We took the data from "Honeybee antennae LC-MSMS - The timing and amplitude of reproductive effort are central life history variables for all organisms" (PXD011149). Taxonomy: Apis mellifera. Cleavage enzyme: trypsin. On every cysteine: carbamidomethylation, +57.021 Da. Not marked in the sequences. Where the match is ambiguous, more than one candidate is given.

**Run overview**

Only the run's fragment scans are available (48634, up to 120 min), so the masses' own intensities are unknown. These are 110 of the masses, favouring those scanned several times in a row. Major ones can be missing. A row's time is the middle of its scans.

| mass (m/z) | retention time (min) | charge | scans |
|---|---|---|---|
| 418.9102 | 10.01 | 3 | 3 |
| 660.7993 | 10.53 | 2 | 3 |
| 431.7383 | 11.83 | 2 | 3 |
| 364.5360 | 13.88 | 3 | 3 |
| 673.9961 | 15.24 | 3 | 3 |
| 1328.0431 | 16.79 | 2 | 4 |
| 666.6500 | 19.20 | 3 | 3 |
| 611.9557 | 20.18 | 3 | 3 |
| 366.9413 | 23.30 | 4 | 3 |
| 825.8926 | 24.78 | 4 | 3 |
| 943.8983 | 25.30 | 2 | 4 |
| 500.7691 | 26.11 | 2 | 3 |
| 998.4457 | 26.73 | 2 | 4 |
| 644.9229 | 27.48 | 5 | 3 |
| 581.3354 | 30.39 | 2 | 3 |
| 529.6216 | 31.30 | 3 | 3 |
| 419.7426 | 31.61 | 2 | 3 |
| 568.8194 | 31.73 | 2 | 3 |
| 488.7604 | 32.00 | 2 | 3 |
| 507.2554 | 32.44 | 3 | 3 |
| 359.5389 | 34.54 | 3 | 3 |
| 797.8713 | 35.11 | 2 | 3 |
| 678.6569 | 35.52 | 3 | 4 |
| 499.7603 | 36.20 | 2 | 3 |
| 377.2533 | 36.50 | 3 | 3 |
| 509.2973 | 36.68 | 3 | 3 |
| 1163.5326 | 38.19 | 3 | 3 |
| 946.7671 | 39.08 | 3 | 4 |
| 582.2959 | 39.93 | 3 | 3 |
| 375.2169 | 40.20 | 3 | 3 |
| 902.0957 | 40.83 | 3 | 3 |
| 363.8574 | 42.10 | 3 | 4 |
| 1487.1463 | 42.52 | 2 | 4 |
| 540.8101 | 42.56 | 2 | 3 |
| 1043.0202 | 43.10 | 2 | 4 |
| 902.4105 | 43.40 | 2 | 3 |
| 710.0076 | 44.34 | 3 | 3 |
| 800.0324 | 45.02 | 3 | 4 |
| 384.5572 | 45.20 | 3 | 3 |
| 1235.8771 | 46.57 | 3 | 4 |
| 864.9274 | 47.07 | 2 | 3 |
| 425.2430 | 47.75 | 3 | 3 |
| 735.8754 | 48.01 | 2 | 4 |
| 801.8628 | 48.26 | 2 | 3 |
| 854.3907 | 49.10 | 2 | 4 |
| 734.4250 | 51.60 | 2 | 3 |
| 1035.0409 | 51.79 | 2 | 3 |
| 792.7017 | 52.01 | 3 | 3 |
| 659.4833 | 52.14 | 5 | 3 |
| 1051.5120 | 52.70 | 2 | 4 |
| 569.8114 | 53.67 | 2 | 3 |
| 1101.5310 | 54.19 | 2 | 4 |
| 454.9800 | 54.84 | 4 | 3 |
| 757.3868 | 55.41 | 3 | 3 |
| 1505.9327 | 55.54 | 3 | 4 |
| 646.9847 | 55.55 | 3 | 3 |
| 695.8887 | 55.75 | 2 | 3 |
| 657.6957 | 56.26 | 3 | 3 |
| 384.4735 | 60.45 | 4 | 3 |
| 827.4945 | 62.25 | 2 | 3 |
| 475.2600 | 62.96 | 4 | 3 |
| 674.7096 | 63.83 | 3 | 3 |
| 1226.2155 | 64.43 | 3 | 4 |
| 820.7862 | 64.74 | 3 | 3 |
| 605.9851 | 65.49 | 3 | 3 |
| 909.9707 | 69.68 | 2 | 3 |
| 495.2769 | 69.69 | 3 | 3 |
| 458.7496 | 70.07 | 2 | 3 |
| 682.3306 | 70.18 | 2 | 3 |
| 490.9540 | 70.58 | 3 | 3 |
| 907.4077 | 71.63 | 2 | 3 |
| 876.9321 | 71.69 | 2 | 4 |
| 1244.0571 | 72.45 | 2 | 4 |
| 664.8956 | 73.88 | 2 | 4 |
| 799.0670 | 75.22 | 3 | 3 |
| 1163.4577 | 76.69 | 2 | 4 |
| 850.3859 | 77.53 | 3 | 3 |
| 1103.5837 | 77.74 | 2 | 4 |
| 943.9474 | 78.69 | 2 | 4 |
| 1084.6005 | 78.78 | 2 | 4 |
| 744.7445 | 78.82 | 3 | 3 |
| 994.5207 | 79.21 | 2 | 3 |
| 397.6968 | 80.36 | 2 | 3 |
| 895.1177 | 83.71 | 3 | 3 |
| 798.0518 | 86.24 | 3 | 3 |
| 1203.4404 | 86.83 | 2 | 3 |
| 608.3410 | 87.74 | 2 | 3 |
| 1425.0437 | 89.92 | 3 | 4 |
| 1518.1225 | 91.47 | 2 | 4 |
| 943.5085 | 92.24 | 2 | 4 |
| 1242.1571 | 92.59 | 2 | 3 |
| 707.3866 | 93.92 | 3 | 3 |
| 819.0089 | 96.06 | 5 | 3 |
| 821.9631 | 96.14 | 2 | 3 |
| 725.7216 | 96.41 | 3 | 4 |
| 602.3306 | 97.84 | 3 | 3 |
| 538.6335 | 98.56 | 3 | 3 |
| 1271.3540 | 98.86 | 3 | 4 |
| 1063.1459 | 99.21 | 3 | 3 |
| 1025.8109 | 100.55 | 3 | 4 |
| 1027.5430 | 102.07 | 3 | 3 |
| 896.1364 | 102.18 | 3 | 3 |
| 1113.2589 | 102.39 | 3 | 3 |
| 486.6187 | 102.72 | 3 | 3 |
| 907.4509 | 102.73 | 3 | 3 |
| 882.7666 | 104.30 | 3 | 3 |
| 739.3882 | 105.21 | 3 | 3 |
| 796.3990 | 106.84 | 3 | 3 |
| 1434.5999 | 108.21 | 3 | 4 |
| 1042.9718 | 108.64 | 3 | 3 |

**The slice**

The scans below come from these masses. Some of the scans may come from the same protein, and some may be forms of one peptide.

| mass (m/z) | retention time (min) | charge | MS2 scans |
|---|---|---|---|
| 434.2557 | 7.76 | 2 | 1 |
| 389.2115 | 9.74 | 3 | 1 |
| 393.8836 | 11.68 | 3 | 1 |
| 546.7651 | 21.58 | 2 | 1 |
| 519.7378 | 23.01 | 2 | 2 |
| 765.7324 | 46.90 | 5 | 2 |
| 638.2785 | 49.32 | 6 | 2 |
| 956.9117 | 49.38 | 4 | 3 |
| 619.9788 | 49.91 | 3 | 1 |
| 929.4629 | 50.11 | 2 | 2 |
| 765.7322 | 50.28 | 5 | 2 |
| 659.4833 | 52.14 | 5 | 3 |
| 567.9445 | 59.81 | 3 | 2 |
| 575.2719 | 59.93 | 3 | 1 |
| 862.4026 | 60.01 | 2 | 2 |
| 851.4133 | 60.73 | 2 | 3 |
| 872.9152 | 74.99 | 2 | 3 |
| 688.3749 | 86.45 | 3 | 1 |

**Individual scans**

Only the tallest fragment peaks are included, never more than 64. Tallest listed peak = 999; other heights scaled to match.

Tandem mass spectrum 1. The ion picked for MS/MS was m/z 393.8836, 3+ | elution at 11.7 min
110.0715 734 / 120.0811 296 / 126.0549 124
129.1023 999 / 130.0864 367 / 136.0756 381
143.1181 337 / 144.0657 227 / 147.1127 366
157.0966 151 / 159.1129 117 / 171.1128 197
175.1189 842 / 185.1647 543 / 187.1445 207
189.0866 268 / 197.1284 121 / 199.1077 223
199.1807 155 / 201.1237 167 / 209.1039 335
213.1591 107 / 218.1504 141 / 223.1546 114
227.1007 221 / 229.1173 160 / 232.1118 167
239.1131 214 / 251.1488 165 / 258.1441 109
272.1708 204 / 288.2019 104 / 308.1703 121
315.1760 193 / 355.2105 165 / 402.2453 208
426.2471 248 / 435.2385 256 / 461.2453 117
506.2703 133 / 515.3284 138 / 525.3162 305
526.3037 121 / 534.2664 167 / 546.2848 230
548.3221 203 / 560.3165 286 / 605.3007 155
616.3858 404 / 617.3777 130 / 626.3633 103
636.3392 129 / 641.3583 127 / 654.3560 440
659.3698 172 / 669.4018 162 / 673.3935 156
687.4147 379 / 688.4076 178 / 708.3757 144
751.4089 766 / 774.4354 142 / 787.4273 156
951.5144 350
Best candidate: VIDTPEVAHAK
Confidence in the match: 0.99
Runners-up: none in contention
Marked peaks: 129.1023: y1-18; 751.4089: y7; 110.0715: imm H; 185.1647: a2; 654.3560: y6; 130.0864: y1-17; 147.1127: y1; 525.3162: y5; 426.2471: y4; 201.1237: y2-17; 534.2664: internal PEVAH; 355.2105: y3; 605.3007: internal PEVAHA; 218.1504: y2; 636.3392: y6-18; 308.1703: internal VAH; 213.1591: b2

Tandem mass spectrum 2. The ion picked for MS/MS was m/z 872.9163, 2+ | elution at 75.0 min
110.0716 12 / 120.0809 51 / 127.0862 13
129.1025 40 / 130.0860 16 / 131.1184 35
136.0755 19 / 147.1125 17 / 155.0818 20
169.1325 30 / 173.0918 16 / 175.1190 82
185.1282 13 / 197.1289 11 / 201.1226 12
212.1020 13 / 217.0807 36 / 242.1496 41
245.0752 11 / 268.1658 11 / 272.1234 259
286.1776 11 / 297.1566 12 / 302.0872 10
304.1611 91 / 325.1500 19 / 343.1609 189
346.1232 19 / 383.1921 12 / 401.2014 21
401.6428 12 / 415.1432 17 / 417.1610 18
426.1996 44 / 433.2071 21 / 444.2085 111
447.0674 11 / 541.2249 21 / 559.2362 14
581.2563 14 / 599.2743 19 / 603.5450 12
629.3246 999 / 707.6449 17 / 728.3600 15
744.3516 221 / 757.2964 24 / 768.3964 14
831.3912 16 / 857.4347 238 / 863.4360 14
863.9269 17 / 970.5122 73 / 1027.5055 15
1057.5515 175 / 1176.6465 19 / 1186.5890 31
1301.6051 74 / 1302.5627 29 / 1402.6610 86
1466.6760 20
Best candidate: [Carbamyl]-DLATDESIIDPVEER
Confidence in the match: 0.85
Runners-up: none in contention
Marked peaks: 629.3246: y5; 272.1234: b2; 857.4347: y7; 744.3516: y6; 343.1609: b3; 1057.5515: y9; 444.2085: b4; 304.1611: y2; 1402.6610: y12; 175.1190: y1; 970.5122: y8; 426.1996: b4-18; 217.0807: internal TD; 1186.5890: y10; 169.1325: internal PV-28; 757.2964: b7-18; 433.2071: y3; 541.2249: b5-18; 401.2014: internal LATD; 155.0818: internal AT-18; 346.1232: internal TDE; 325.1500: b3-18; 417.1610: internal ATDE; 173.0918: internal AT; 559.2362: b5; 185.1282: internal LA; 201.1226: internal SI; 197.1289: internal PV; 245.0752: internal DE; 268.1658: internal LAT-18; 286.1776: internal LAT

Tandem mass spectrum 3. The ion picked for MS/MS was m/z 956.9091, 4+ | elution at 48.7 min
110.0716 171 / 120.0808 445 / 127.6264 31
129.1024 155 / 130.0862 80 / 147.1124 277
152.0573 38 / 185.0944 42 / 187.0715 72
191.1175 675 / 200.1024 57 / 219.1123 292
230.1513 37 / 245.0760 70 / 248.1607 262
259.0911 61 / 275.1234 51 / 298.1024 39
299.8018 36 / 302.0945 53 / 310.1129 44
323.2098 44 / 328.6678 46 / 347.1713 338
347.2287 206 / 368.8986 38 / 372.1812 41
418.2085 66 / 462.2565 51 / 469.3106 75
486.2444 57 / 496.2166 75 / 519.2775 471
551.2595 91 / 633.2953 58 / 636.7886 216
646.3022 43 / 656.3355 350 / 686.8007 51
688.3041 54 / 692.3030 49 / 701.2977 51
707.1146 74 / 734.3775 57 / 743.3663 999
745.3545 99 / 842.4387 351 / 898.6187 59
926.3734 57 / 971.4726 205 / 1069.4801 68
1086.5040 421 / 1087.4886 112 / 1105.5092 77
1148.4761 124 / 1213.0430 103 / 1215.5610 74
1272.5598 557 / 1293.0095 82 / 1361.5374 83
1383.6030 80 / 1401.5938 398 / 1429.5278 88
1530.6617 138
Best candidate: AFQANTTPHHHHVEENEEGEEEGEDEVSHGDVTK
Confidence in the match: 0.99
Runners-up: none in contention
Marked peaks: 743.3663: y7; 191.1175: a2; 1272.5598: y12; 519.2775: y5; 120.0808: imm F; 1086.5040: y10; 1401.5938: y13; 842.4387: y8; 656.3355: y6; 347.1713: b3; 219.1123: b2; 147.1124: y1; 248.1607: y2; 636.7886: y12^2; 347.2287: y3; 971.4726: y9; 110.0716: imm H; 129.1024: y1-18; 1530.6617: y14; 1087.4886: b10-18; 1361.5374: b24-17^2; 1383.6030: y13-18; 130.0862: y1-17; 1105.5092: b10; 1215.5610: y11; 187.0715: internal EG; 245.0760: internal ED; 1069.4801: y10-17; 418.2085: b4; 259.0911: internal EE; 633.2953: b6; 486.2444: y9^2; 200.1024: internal QA; 275.1234: internal HH; 701.2977: y13^2; 462.2565: y4; 692.3030: y13-18^2; 328.6678: y6^2; 310.1129: internal HGD; 372.1812: y7^2; 230.1513: y2-18

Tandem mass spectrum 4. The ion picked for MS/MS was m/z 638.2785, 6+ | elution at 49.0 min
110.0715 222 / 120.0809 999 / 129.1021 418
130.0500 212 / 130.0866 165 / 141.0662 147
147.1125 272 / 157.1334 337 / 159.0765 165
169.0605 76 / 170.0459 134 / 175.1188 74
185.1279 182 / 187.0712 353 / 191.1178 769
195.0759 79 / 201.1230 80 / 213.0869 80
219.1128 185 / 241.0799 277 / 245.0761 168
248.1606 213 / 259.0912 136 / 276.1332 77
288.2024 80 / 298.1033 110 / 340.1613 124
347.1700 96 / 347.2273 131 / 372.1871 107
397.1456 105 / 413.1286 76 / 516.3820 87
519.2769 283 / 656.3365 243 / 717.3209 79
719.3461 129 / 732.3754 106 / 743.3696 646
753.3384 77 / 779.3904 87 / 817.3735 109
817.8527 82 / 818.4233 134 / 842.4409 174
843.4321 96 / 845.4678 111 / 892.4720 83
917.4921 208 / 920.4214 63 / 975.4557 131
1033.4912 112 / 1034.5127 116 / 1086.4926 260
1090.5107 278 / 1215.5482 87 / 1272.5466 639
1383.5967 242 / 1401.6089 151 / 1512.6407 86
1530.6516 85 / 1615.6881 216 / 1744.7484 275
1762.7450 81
The same neutral mass as scan 3, at another charge and at about the same time. Recurring here: that scan's y6, y7, y7^2, y8, y10, y11, y13 and y14.
Best candidate: AFQANTTPHHHHVEENEEGEEEGEDEVSHGDVTK
Confidence in the match: 0.90
Runners-up: none in contention
Marked peaks: 120.0809: imm F; 191.1178: a2; 743.3696: y7; 129.1021: y1-18; 187.0712: internal EG; 519.2769: y5; 241.0799: internal EE-18; 147.1125: y1; 1086.4926: y10; 656.3365: y6; 1383.5967: y13-18; 110.0715: imm H; 248.1606: y2; 219.1128: b2; 842.4409: y8; 245.0761: internal ED; 130.0866: y1-17; 159.0765: internal EG-28; 1401.6089: y13; 259.0912: internal EE; 347.2273: y3; 372.1871: y7^2; 397.1456: internal SHGD; 347.1700: b3; 1215.5482: y11; 1512.6407: y14-18; 1530.6516: y14; 201.1230: internal VT; 717.3209: b7-17; 276.1332: internal FQ; 169.0605: internal EG-18

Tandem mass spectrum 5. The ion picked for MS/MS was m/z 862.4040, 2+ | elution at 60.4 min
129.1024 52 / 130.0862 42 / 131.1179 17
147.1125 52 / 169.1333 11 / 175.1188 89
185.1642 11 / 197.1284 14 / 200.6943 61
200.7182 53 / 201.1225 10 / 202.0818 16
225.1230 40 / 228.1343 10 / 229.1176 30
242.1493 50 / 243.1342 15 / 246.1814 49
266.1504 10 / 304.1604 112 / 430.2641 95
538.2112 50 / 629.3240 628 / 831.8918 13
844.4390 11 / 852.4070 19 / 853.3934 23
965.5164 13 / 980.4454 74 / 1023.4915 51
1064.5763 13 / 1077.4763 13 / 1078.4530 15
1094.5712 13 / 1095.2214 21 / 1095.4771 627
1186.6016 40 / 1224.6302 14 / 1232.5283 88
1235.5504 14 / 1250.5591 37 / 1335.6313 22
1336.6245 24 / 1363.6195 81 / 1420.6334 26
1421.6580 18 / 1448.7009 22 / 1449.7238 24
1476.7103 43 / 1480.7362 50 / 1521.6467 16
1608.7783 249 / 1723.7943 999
Against scan 2, the neutral mass is about 21.02 Da lighter. The peaks in common include that scan's y1, y2, y5 and y10. Shifted by that mass: that scan's b5 to 538.2112.
Best candidate: DLATDESIIDPVEER, carrying a sodium ion in place of a proton (+21.982 Da) at an undetermined site
Confidence in the match: 0.90
Runners-up: none in contention
Marked peaks: 1723.7943: precursor; 629.3240: y5; 1095.4771: b10; 1608.7783: y14; 304.1604: y2; 175.1188: y1; 980.4454: b9; 538.2112: b5; 1186.6016: y10; 229.1176: b2; 1420.6334: b13; 853.3934: precursor-18^2; 197.1284: internal PV; 1077.4763: b10-18; 169.1333: internal PV-28; 201.1225: a2

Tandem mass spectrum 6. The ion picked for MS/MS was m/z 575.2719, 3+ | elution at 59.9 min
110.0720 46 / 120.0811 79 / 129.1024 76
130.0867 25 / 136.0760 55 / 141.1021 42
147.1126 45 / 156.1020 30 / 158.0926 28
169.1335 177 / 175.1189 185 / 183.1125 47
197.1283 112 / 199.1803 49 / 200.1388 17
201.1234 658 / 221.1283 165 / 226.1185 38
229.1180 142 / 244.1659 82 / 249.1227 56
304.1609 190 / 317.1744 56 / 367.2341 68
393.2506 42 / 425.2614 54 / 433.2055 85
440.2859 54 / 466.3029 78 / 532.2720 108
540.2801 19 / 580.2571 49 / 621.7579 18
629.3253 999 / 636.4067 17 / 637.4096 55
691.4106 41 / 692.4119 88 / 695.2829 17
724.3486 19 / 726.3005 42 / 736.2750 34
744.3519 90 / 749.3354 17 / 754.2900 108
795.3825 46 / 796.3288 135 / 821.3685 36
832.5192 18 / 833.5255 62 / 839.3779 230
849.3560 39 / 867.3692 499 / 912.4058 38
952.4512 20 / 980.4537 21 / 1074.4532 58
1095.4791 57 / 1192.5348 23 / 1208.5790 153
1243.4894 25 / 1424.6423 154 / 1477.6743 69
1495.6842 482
The same neutral mass as scan 5, at another charge and at about the same time. A modification may sit on another residue here, which would move the fragments between the two sites. Shared peaks include that scan's b2, b9, b10, y1, y2 and y5.
Best candidate: DLATDESIIDPVEER with a sodium ion in place of a proton (+21.982 Da); the site is not settled
Confidence in the match: 0.90
Runners-up: none in contention
Marked peaks: 629.3253: y5; 201.1234: a2; 867.3692: b8; 1495.6842: y13; 839.3779: a8; 304.1609: y2; 175.1189: y1; 169.1335: internal PV-28; 1424.6423: y12; 1208.5790: y10; 229.1180: b2; 197.1283: internal PV; 532.2720: y4; 754.2900: b7; 744.3519: y6; 433.2055: y3; 1477.6743: y13-18; 1095.4791: b10; 849.3560: b8-18; 736.2750: b7-18; 158.0926: y1-17; 1192.5348: b11; 980.4537: b9

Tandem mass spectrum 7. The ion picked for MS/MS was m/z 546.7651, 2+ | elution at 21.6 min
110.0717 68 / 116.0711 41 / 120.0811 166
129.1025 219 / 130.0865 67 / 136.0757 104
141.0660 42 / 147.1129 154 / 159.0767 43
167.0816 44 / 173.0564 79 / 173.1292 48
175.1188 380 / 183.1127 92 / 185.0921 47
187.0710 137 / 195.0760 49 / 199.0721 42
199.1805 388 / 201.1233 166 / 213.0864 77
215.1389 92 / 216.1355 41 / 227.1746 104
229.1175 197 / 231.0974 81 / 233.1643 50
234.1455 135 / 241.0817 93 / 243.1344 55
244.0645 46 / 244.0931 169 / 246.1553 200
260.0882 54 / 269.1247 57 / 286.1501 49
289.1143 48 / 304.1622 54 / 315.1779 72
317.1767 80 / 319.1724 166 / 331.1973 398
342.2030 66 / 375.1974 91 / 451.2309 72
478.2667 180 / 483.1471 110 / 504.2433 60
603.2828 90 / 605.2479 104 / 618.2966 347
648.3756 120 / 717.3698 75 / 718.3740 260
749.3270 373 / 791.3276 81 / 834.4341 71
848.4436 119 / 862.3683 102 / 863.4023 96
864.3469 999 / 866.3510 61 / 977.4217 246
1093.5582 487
Best candidate: EEGEGIFPSK
Confidence in the match: 0.95
Runners-up: none in contention
Marked peaks: 331.1973: y3; 129.1025: y1-18; 478.2667: y4; 120.0811: imm F; 147.1129: y1; 234.1455: y2; 648.3756: y6; 241.0817: b2-18; 231.0974: a2; 834.4341: y8; 130.0865: y1-17; 216.1355: y2-18

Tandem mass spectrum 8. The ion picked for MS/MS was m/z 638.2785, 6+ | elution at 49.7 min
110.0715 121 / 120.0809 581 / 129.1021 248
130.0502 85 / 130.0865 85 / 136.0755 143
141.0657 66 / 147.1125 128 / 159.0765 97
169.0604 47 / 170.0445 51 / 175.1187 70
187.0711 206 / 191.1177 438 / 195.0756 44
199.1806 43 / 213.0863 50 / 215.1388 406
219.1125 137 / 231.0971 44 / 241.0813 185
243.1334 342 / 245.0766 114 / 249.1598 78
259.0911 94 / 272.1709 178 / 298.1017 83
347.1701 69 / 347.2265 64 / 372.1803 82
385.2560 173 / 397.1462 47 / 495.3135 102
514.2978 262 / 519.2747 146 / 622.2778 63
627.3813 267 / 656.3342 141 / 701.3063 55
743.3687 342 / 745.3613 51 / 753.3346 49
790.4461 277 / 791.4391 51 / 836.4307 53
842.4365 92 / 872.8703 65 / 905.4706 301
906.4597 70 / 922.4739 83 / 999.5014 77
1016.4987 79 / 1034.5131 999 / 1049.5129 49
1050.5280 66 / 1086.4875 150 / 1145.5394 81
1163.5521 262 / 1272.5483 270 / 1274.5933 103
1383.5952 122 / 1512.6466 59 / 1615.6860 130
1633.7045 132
Same precursor as scan 4. Recurring here: scan 4's b2, b3, y1, y3, y5, y6, y7 and y8.
Best candidate: AFQANTTPHHHHVEENEEGEEEGEDEVSHGDVTK
Confidence in the match: 0.90
Runners-up: none in contention
Marked peaks: 120.0809: imm F; 191.1177: a2; 743.3687: y7; 129.1021: y1-18; 519.2747: y5; 656.3342: y6; 219.1125: b2; 147.1125: y1; 1383.5952: y13-18; 110.0715: imm H; 842.4365: y8; 130.0865: y1-17; 347.1701: b3; 347.2265: y3; 1512.6466: y14-18; 701.3063: y13^2; 745.3613: internal PHHHHV; 397.1462: internal SHGD
Another precursor seems to contribute: IEEDYLELPR, charge 2, m/z 638.82; its peaks: 175.1187: y1; 243.1334: b2; 272.1709: y2; 385.2560: y3; 514.2978: y4; 627.3813: y5; 790.4461: y6; 905.4706: y7; 1034.5131: y8; 1163.5521: y9

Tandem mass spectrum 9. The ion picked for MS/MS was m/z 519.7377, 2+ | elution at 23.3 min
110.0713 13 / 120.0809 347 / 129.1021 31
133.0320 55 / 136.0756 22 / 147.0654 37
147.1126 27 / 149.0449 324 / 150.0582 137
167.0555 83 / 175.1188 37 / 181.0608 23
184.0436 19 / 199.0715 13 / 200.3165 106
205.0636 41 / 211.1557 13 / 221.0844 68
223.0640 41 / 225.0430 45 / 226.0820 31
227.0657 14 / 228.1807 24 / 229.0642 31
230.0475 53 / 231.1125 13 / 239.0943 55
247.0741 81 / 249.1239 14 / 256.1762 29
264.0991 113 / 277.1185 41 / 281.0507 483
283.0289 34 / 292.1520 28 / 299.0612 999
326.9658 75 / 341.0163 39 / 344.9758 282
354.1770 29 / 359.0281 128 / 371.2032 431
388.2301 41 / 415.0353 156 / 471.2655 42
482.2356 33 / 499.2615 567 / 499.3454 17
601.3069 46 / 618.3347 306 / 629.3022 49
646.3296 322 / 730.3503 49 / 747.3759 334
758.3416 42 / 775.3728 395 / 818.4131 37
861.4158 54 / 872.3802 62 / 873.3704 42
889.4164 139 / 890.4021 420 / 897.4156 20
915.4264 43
Best candidate: RVDQFENM
Confidence in the match: 0.99
Runners-up: none in contention
Marked peaks: 499.2615: b4; 371.2032: b3; 775.3728: b6; 120.0809: imm F; 747.3759: a6; 646.3296: b5; 618.3347: a5; 889.4164: b7; 150.0582: y1; 264.0991: y2; 247.0741: y2-17; 872.3802: b7-17; 861.4158: a7; 629.3022: b5-17; 471.2655: a4; 758.3416: b6-17; 482.2356: b4-17; 354.1770: b3-17; 256.1762: b2; 228.1807: a2

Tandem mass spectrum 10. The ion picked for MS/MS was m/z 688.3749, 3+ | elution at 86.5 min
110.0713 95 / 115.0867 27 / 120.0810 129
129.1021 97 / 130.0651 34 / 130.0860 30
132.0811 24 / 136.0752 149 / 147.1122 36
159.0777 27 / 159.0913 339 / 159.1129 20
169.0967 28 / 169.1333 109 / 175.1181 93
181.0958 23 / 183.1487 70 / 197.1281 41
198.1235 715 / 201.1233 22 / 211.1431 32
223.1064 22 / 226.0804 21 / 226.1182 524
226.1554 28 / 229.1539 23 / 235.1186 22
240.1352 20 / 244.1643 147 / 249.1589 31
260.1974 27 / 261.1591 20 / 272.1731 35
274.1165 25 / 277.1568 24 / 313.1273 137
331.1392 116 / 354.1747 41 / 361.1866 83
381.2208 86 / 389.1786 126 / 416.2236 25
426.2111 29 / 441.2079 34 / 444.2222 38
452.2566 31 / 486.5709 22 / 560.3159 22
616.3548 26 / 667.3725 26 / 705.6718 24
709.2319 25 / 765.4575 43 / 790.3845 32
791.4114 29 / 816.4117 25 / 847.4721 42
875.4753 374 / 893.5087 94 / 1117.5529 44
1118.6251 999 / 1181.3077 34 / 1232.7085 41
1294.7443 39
Best candidate: unidentified

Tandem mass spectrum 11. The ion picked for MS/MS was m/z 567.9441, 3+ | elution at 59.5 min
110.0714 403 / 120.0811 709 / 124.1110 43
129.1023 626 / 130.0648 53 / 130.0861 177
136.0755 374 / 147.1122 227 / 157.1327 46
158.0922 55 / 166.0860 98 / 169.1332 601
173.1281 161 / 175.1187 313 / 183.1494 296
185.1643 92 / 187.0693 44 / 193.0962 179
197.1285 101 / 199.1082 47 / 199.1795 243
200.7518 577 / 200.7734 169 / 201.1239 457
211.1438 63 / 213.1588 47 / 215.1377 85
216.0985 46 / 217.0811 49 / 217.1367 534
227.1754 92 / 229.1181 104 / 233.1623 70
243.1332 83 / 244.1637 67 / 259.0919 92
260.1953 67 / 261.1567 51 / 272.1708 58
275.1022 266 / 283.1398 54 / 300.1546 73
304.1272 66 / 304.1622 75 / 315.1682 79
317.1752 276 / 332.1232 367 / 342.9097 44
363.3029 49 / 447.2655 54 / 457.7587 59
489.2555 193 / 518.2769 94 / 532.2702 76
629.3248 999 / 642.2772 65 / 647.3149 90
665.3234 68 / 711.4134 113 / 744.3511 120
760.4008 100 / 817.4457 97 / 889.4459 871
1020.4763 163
Relative to scan 5, the neutral mass is about 21.98 Da lighter. Shared peaks include scan 5's b2, y1, y2 and y5.
Best candidate: DLATDESIIDPVEER
Confidence in the match: 0.99
Runners-up: none in contention
Marked peaks: 629.3248: y5; 201.1239: a2; 175.1187: y1; 744.3511: y6; 229.1181: b2; 315.1682: y5^2; 532.2702: y4; 304.1622: y2; 300.1546: b3; 158.0922: y1-17

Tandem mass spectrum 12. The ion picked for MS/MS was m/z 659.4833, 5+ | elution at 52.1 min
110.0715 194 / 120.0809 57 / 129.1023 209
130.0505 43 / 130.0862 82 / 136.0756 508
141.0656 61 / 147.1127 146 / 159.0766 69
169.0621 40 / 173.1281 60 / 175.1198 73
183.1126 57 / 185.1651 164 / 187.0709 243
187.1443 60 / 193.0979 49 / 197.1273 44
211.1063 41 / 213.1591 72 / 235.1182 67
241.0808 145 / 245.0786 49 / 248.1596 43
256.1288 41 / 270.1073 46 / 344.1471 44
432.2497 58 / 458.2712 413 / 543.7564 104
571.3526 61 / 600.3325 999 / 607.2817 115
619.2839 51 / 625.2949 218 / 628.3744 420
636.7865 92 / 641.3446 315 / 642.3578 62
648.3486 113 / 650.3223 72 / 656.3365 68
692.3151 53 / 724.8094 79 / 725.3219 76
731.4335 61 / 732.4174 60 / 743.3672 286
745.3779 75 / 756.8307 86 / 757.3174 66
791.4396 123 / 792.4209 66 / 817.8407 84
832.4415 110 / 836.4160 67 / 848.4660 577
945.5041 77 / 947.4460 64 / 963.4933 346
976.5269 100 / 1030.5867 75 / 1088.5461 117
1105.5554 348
Relative to scan 3, this peptide measures about 531.23 Da lighter. The peaks in common include that scan's y1, y2, y6, y7 and y12^2.
Best candidate: TTPHHHHVEENEEGEEEGEDEVSHGDVTK
Confidence in the match: 0.90
Runners-up: none in contention
Marked peaks: 743.3672: y7; 129.1023: y1-18; 110.0715: imm H; 147.1127: y1; 543.7564: y10^2; 636.7865: y12^2; 756.8307: y14-18^2; 817.8407: b14^2; 130.0862: y1-17; 724.8094: b12^2; 656.3365: y6; 757.3174: y14-17^2; 947.4460: b8; 692.3151: y13-18^2; 248.1596: y2

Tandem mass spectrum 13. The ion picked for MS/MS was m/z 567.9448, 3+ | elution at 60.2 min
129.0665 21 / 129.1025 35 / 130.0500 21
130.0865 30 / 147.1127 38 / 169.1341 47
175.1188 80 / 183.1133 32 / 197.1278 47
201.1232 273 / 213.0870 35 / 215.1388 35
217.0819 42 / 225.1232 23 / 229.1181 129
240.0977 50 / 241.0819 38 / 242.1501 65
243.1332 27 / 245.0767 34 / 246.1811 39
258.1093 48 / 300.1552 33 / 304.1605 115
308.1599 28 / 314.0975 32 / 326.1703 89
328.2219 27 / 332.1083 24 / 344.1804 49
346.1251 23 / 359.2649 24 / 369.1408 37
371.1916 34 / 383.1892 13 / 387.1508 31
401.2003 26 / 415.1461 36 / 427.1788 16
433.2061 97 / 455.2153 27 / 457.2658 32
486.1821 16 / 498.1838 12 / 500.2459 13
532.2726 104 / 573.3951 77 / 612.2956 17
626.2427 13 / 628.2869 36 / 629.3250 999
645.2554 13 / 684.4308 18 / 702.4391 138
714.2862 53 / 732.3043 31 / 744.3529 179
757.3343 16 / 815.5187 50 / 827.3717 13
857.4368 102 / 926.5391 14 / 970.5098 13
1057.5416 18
The same precursor as scan 11. Shared peaks include scan 11's b2, b3, y1, y2, y4, y5 and y6.
Best candidate: DLATDESIIDPVEER
Confidence in the match: 0.99
Runners-up: none in contention
Marked peaks: 629.3250: y5; 201.1232: a2; 744.3529: y6; 229.1181: b2; 304.1605: y2; 532.2726: y4; 857.4368: y7; 433.2061: y3; 326.1703: internal IDP; 175.1188: y1; 169.1341: internal PV-28; 197.1278: internal PV; 217.0819: internal TD; 213.0870: internal DP; 245.0767: internal DE; 300.1552: b3; 314.0975: internal DES-18; 732.3043: b7; 455.2153: internal PVEE; 401.2003: b4; 332.1083: internal DES; 346.1251: internal TDE; 612.2956: y5-17; 827.3717: b8-18; 383.1892: b4-18

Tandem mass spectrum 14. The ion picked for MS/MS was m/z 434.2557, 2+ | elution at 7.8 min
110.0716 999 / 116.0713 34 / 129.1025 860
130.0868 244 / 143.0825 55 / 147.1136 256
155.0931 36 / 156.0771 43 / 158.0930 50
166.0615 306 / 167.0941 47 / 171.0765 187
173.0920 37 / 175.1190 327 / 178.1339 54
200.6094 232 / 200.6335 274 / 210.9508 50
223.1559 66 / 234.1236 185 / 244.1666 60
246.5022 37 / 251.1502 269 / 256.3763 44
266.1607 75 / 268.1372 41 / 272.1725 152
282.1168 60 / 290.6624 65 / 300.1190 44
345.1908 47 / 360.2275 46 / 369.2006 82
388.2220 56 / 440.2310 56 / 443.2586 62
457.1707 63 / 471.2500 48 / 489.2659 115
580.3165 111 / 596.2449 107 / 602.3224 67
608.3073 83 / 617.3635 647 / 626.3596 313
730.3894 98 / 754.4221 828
Best candidate: IHKENVK
Confidence in the match: 0.90
Runners-up: none in contention
Marked peaks: 110.0716: imm H; 129.1025: y1-18; 754.4221: y6; 617.3635: y5; 251.1502: b2; 147.1136: y1; 130.0868: y1-17; 489.2659: y4; 369.2006: y6-17^2; 266.1607: internal HK; 223.1559: a2; 471.2500: y4-18; 360.2275: y3

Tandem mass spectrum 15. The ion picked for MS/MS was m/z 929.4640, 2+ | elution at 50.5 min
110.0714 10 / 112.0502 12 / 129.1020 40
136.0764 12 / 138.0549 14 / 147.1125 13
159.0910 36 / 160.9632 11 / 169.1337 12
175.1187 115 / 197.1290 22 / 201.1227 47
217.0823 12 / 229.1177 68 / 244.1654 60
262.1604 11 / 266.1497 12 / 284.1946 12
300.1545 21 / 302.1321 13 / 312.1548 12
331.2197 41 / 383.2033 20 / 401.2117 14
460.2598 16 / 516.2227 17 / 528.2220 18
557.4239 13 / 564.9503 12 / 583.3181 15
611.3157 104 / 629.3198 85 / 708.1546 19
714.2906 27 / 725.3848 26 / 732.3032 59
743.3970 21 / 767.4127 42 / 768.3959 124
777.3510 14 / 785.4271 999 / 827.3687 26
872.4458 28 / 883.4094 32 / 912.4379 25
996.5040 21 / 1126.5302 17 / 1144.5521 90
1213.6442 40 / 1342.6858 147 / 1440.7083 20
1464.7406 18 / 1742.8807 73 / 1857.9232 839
Compared with scan 13, this peptide measures about 156.10 Da heavier. The peaks in common include that scan's b2, b3, b7 and y1. Moved by the same mass: that scan's y2 to 460.2598 (y3 here), y5 to 785.4271 (y6 here).
Best candidate: DLATDESIIDPVEERR
Confidence in the match: 0.99
Runners-up: none in contention
Marked peaks: 785.4271: y6; 1857.9232: precursor; 1342.6858: y11; 768.3959: y6-17; 175.1187: y1; 611.3157: internal PVEER; 1742.8807: y15; 229.1177: b2; 732.3032: b7; 201.1227: a2; 767.4127: y6-18; 331.2197: y2; 1213.6442: y10; 883.4094: y7-17; 714.2906: b7-18; 827.3687: b8-18; 197.1290: internal PV; 300.1545: b3; 996.5040: y8-17; 1440.7083: y12-17; 516.2227: b5; 460.2598: y3; 312.1548: internal DPV; 169.1337: internal PV-28; 217.0823: internal TD

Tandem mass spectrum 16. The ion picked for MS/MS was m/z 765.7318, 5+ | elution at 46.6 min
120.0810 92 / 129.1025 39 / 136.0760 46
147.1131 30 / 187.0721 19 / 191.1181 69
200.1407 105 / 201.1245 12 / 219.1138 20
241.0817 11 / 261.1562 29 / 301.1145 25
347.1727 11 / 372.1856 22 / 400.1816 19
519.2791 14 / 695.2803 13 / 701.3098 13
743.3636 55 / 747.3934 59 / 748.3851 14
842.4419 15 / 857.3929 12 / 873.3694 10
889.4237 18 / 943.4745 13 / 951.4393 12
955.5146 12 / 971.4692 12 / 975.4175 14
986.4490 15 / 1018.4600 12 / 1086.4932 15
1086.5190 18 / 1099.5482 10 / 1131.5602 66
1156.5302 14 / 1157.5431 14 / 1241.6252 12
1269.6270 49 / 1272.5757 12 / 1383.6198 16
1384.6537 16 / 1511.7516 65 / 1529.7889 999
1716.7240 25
Same neutral mass as scan 4, at another charge, but 2 min earlier. Recurring here: scan 4's b2, b3, y1, y5, y7, y7^2 and y8.
Best candidate: AFQANTTPHHHHVEENEEGEEEGEDEVSHGDVTK
Confidence in the match: 0.90
Runners-up: none in contention
Marked peaks: 120.0810: imm F; 191.1181: a2; 743.3636: y7; 129.1025: y1-18; 147.1131: y1; 1716.7240: y16; 372.1856: y7^2; 219.1138: b2; 1086.5190: y10; 1383.6198: y13-18; 842.4419: y8; 519.2791: y5; 701.3098: y13^2; 971.4692: y9; 1272.5757: y12; 951.4393: b9-17; 347.1727: b3

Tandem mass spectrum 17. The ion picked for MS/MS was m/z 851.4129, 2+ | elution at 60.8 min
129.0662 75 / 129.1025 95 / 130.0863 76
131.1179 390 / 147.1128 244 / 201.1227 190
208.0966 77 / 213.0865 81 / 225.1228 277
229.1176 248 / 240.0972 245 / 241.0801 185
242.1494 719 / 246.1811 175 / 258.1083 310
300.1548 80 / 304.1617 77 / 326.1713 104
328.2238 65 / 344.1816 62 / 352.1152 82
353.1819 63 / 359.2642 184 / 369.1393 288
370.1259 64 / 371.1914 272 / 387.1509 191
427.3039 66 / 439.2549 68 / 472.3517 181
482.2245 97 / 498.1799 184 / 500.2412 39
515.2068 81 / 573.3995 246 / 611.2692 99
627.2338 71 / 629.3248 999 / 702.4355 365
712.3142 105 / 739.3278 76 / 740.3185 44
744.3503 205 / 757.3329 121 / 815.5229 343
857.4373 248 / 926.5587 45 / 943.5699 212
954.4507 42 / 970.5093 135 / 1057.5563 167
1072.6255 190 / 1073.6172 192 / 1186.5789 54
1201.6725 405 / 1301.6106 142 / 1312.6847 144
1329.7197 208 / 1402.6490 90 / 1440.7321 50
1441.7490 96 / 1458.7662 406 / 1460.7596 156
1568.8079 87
Same neutral mass as scan 11, in a different charge state. Recurring here: scan 11's b2, b3, y2, y5 and y6.
Best candidate: DLATDESIIDPVEER
Confidence in the match: 0.99
Runners-up: none in contention
Marked peaks: 629.3248: y5; 857.4373: y7; 229.1176: b2; 744.3503: y6; 201.1227: a2; 1057.5563: y9; 1301.6106: y11; 970.5093: y8; 326.1713: internal IDP; 1402.6490: y12; 1568.8079: y14-18; 300.1548: b3; 304.1617: y2; 439.2549: internal IIDP; 1186.5789: y10

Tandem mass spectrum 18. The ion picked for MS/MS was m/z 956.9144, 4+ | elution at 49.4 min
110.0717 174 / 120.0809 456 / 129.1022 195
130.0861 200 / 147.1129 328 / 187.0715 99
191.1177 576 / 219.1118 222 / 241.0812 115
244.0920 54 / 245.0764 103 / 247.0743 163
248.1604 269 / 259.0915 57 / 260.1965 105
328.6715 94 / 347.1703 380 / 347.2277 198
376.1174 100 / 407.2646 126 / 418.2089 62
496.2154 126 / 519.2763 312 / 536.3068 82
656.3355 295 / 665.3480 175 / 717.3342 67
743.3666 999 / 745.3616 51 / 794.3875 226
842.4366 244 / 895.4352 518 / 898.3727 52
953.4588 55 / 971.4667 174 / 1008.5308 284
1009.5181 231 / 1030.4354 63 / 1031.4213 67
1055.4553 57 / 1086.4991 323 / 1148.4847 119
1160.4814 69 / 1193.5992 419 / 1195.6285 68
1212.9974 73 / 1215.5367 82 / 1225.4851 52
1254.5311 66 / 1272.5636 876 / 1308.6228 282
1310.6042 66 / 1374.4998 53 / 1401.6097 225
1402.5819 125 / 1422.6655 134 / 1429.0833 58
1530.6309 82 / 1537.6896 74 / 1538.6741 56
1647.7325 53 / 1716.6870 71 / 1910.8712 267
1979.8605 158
Same neutral mass as scan 4, in a different charge state and at about the same time. Shared peaks include that scan's y5, y6, y7, y8, y10, y11, y13 and y14.
Best candidate: AFQANTTPHHHHVEENEEGEEEGEDEVSHGDVTK
Confidence in the match: 0.99
Runners-up: none in contention
Marked peaks: 743.3666: y7; 1272.5636: y12; 191.1177: a2; 120.0809: imm F; 347.1703: b3; 147.1129: y1; 1086.4991: y10; 519.2763: y5; 656.3355: y6; 248.1604: y2; 842.4366: y8; 1401.6097: y13; 219.1118: b2; 130.0861: y1-17; 347.2277: y3; 129.1022: y1-18; 110.0717: imm H; 971.4667: y9; 1979.8605: b17; 241.0812: internal EE-18; 245.0764: internal ED; 187.0715: internal EG; 328.6715: y6^2; 1215.5367: y11; 1530.6309: y14; 1716.6870: y16; 418.2089: b4; 1429.0833: y25^2; 259.0915: internal EE; 953.4588: y9-18; 244.0920: internal EN; 745.3616: internal PHHHHV

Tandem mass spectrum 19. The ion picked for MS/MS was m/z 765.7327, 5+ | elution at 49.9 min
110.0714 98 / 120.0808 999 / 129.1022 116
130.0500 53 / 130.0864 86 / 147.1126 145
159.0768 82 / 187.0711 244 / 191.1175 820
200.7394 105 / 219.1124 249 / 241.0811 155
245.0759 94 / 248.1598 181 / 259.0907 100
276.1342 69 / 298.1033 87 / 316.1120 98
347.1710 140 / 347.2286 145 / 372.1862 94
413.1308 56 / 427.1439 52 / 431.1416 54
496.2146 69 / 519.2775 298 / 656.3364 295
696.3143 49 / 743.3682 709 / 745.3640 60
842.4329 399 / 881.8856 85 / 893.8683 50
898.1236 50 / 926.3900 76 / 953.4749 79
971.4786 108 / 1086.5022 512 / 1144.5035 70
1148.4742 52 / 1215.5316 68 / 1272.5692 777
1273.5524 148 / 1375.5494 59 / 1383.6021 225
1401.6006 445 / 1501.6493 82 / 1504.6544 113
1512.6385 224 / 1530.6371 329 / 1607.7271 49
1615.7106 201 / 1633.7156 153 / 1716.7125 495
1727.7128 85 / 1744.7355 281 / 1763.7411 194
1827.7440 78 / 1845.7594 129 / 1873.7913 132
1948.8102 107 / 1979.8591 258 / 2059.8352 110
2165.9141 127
Same neutral mass as scan 4, in a different charge state. The peaks in common include scan 4's y6, y7, y7^2, y8, y10, y11, y13 and y14.
Best candidate: AFQANTTPHHHHVEENEEGEEEGEDEVSHGDVTK
Confidence in the match: 0.99
Runners-up: none in contention
Marked peaks: 120.0808: imm F; 191.1175: a2; 1272.5692: y12; 743.3682: y7; 1086.5022: y10; 1716.7125: y16; 1401.6006: y13; 842.4329: y8; 1530.6371: y14; 519.2775: y5; 656.3364: y6; 1979.8591: b17; 219.1124: b2; 187.0711: internal EG; 1383.6021: y13-18; 1512.6385: y14-18; 248.1598: y2; 241.0811: internal EE-18; 347.2286: y3; 147.1126: y1; 347.1710: b3; 1845.7594: y17; 2165.9141: b19; 129.1022: y1-18; 971.4786: y9; 259.0907: internal EE; 316.1120: internal EEG; 110.0714: imm H; 245.0759: internal ED; 372.1862: y7^2; 298.1033: internal EEG-18; 130.0864: y1-17; 159.0768: internal EG-28; 953.4749: y9-18; 1827.7440: y17-18; 276.1342: internal FQ; 1215.5316: y11; 745.3640: internal PHHHHV; 431.1416: internal EGED; 1607.7271: b14

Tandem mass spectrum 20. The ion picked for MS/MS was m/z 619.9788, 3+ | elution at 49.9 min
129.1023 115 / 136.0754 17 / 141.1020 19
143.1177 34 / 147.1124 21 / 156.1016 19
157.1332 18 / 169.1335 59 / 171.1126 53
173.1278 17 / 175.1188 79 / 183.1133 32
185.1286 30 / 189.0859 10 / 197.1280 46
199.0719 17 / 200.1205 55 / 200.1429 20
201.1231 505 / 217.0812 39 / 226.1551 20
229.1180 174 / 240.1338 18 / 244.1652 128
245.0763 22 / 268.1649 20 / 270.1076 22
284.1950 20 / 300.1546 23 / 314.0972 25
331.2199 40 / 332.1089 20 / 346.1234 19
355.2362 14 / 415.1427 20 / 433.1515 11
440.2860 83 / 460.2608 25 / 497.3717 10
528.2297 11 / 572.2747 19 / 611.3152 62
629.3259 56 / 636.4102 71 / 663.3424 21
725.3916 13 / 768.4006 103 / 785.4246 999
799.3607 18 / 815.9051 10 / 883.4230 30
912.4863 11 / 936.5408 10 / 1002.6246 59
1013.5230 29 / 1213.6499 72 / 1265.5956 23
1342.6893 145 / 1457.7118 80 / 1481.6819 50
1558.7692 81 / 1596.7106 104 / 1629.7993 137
The same neutral mass as scan 15, in a different charge state. Shared peaks include that scan's b2, b3, y1, y2, y3, y6, y10 and y11.
Best candidate: DLATDESIIDPVEERR
Confidence in the match: 0.99
Runners-up: none in contention
Marked peaks: 785.4246: y6; 201.1231: a2; 229.1180: b2; 1342.6893: y11; 1629.7993: y14; 768.4006: y6-17; 1558.7692: y13; 1457.7118: y12; 175.1188: y1; 1213.6499: y10; 611.3152: internal PVEER; 169.1335: internal PV-28; 197.1280: internal PV; 331.2199: y2; 217.0812: internal TD; 883.4230: y7-17; 185.1286: internal LA; 1013.5230: y8; 314.0972: internal DES-18; 460.2608: y3; 300.1546: b3; 245.0763: internal DE; 663.3424: y11-17^2; 332.1089: internal DES; 572.2747: y4-17; 346.1234: internal TDE; 157.1332: internal LA-28; 199.0719: internal TD-18; 189.0859: internal TD-28

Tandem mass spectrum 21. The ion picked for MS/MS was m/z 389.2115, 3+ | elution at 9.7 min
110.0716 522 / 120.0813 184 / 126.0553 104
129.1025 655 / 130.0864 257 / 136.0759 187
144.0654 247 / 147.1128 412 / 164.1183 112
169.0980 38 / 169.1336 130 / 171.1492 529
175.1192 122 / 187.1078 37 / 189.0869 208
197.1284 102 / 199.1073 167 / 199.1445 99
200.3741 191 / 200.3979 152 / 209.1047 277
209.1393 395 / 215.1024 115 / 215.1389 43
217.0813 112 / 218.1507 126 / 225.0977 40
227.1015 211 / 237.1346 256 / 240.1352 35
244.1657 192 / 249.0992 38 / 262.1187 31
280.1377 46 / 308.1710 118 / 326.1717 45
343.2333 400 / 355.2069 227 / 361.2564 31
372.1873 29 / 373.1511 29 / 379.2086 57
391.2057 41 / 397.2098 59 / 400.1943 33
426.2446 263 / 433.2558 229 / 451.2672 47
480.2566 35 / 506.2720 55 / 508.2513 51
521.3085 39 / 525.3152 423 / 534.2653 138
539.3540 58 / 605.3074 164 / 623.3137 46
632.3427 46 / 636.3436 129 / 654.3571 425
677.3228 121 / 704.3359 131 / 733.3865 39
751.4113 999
Best candidate: VVDTPEVAHAK
Confidence in the match: 0.99
Runners-up: none in contention
Marked peaks: 751.4113: y7; 129.1025: y1-18; 171.1492: a2; 110.0716: imm H; 654.3571: y6; 525.3152: y5; 147.1128: y1; 209.1047: internal AH; 426.2446: y4; 130.0864: y1-17; 355.2069: y3; 227.1015: internal PE; 189.0869: internal DT-28; 199.1073: internal TP; 605.3074: internal PEVAHA; 534.2653: internal PEVAH; 636.3436: y6-18; 218.1507: y2; 308.1710: internal VAH; 215.1024: internal VD; 217.0813: internal DT; 199.1445: b2; 397.2098: b4-18; 379.2086: internal VAHA; 326.1717: internal PEV; 187.1078: internal VD-28

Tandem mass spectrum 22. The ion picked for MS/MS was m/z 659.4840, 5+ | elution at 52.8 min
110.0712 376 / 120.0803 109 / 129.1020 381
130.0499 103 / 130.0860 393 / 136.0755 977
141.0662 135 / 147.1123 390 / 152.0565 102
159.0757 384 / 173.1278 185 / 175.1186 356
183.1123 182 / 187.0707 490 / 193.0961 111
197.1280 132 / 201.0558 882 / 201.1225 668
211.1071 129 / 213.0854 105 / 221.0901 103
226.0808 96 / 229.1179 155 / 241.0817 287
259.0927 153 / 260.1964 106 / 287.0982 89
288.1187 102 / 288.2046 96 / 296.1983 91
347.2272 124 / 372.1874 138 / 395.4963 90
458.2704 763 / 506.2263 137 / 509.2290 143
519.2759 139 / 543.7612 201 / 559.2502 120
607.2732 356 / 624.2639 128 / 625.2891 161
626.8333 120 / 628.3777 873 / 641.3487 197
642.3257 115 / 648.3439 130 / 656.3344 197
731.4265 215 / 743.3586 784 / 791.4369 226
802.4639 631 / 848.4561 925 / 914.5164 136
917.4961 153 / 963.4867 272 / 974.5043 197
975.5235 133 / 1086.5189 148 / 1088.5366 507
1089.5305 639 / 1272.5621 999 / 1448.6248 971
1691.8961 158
Same precursor as scan 12. The peaks in common include scan 12's y1, y6, y7 and y10^2.
Best candidate: TTPHHHHVEENEEGEEEGEDEVSHGDVTK
Confidence in the match: 0.90
Runners-up: none in contention
Marked peaks: 1272.5621: y12; 1448.6248: b12; 743.3586: y7; 130.0860: y1-17; 147.1123: y1; 129.1020: y1-18; 110.0712: imm H; 543.7612: y10^2; 656.3344: y6; 519.2759: y5; 372.1874: y7^2; 347.2272: y3

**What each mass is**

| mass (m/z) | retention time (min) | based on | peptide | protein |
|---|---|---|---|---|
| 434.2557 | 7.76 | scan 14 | IHKENVK | Moesin/ezrin/radixin homolog 1 (A0A7M7LRJ2) |
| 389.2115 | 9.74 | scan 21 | VVDTPEVAHAK | Pupal cuticle protein (A0A7M7MM05) |
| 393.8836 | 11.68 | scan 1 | VIDTPEVAHAK | Pupal cuticle protein (A0A7M7MM05) |
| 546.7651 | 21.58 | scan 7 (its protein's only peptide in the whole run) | EEGEGIFPSK | Heavy metal-associated isoprenylated plant protein 33 isoform X1 (A0A7M7IHS1) (rests on one peptide) |
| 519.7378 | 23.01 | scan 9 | RVDQFENM | Moesin/ezrin/radixin homolog 1 (A0A7M7LRJ2) |
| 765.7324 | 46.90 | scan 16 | AFQANTTPHHHHVEENEEGEEEGEDEVSHGDVTK | Moesin/ezrin/radixin homolog 1 (A0A7M7LRJ2) |
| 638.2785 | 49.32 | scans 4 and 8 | AFQANTTPHHHHVEENEEGEEEGEDEVSHGDVTK | Moesin/ezrin/radixin homolog 1 (A0A7M7LRJ2) |
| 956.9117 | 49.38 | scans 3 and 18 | AFQANTTPHHHHVEENEEGEEEGEDEVSHGDVTK | Moesin/ezrin/radixin homolog 1 (A0A7M7LRJ2) |
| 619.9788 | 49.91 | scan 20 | DLATDESIIDPVEERR | Moesin/ezrin/radixin homolog 1 (A0A7M7LRJ2) |
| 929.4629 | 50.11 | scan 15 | DLATDESIIDPVEERR | Moesin/ezrin/radixin homolog 1 (A0A7M7LRJ2) |
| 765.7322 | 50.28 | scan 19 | AFQANTTPHHHHVEENEEGEEEGEDEVSHGDVTK | Moesin/ezrin/radixin homolog 1 (A0A7M7LRJ2) |
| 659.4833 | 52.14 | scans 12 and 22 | TTPHHHHVEENEEGEEEGEDEVSHGDVTK | Moesin/ezrin/radixin homolog 1 (A0A7M7LRJ2) |
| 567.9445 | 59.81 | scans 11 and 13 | DLATDESIIDPVEER | Moesin/ezrin/radixin homolog 1 (A0A7M7LRJ2) |
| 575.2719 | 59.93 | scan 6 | DLATDESIIDPVEER with a sodium ion in place of a proton (+21.982 Da); the site is not settled | Moesin/ezrin/radixin homolog 1 (A0A7M7LRJ2) |
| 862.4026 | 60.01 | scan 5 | DLATDESIIDPVEER and a sodium ion in place of a proton (+21.982 Da), position not fixed by the fragments | Moesin/ezrin/radixin homolog 1 (A0A7M7LRJ2) |
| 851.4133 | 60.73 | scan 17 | DLATDESIIDPVEER | Moesin/ezrin/radixin homolog 1 (A0A7M7LRJ2) |
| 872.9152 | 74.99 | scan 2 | [Carbamyl]-DLATDESIIDPVEER | Moesin/ezrin/radixin homolog 1 (A0A7M7LRJ2) |
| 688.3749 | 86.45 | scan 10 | unknown | - |

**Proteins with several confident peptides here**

- Scans 1 and 21: 2 peptides of Pupal cuticle protein (LOC113218932, A0A7M7MM05). These scans cover residues 47-57 and 111-121 of its 146 residues.
- Scans 2, 3, 4, 5, 6, 8, 9, 11, 12, 13, 14, 15, 16, 17, 18, 19, 20 and 22: 6 peptides of Moesin/ezrin/radixin homolog 1 (LOC412799, A0A7M7LRJ2). These scans cover residues 467-516, 551-557 and 577-584 of its 584 residues.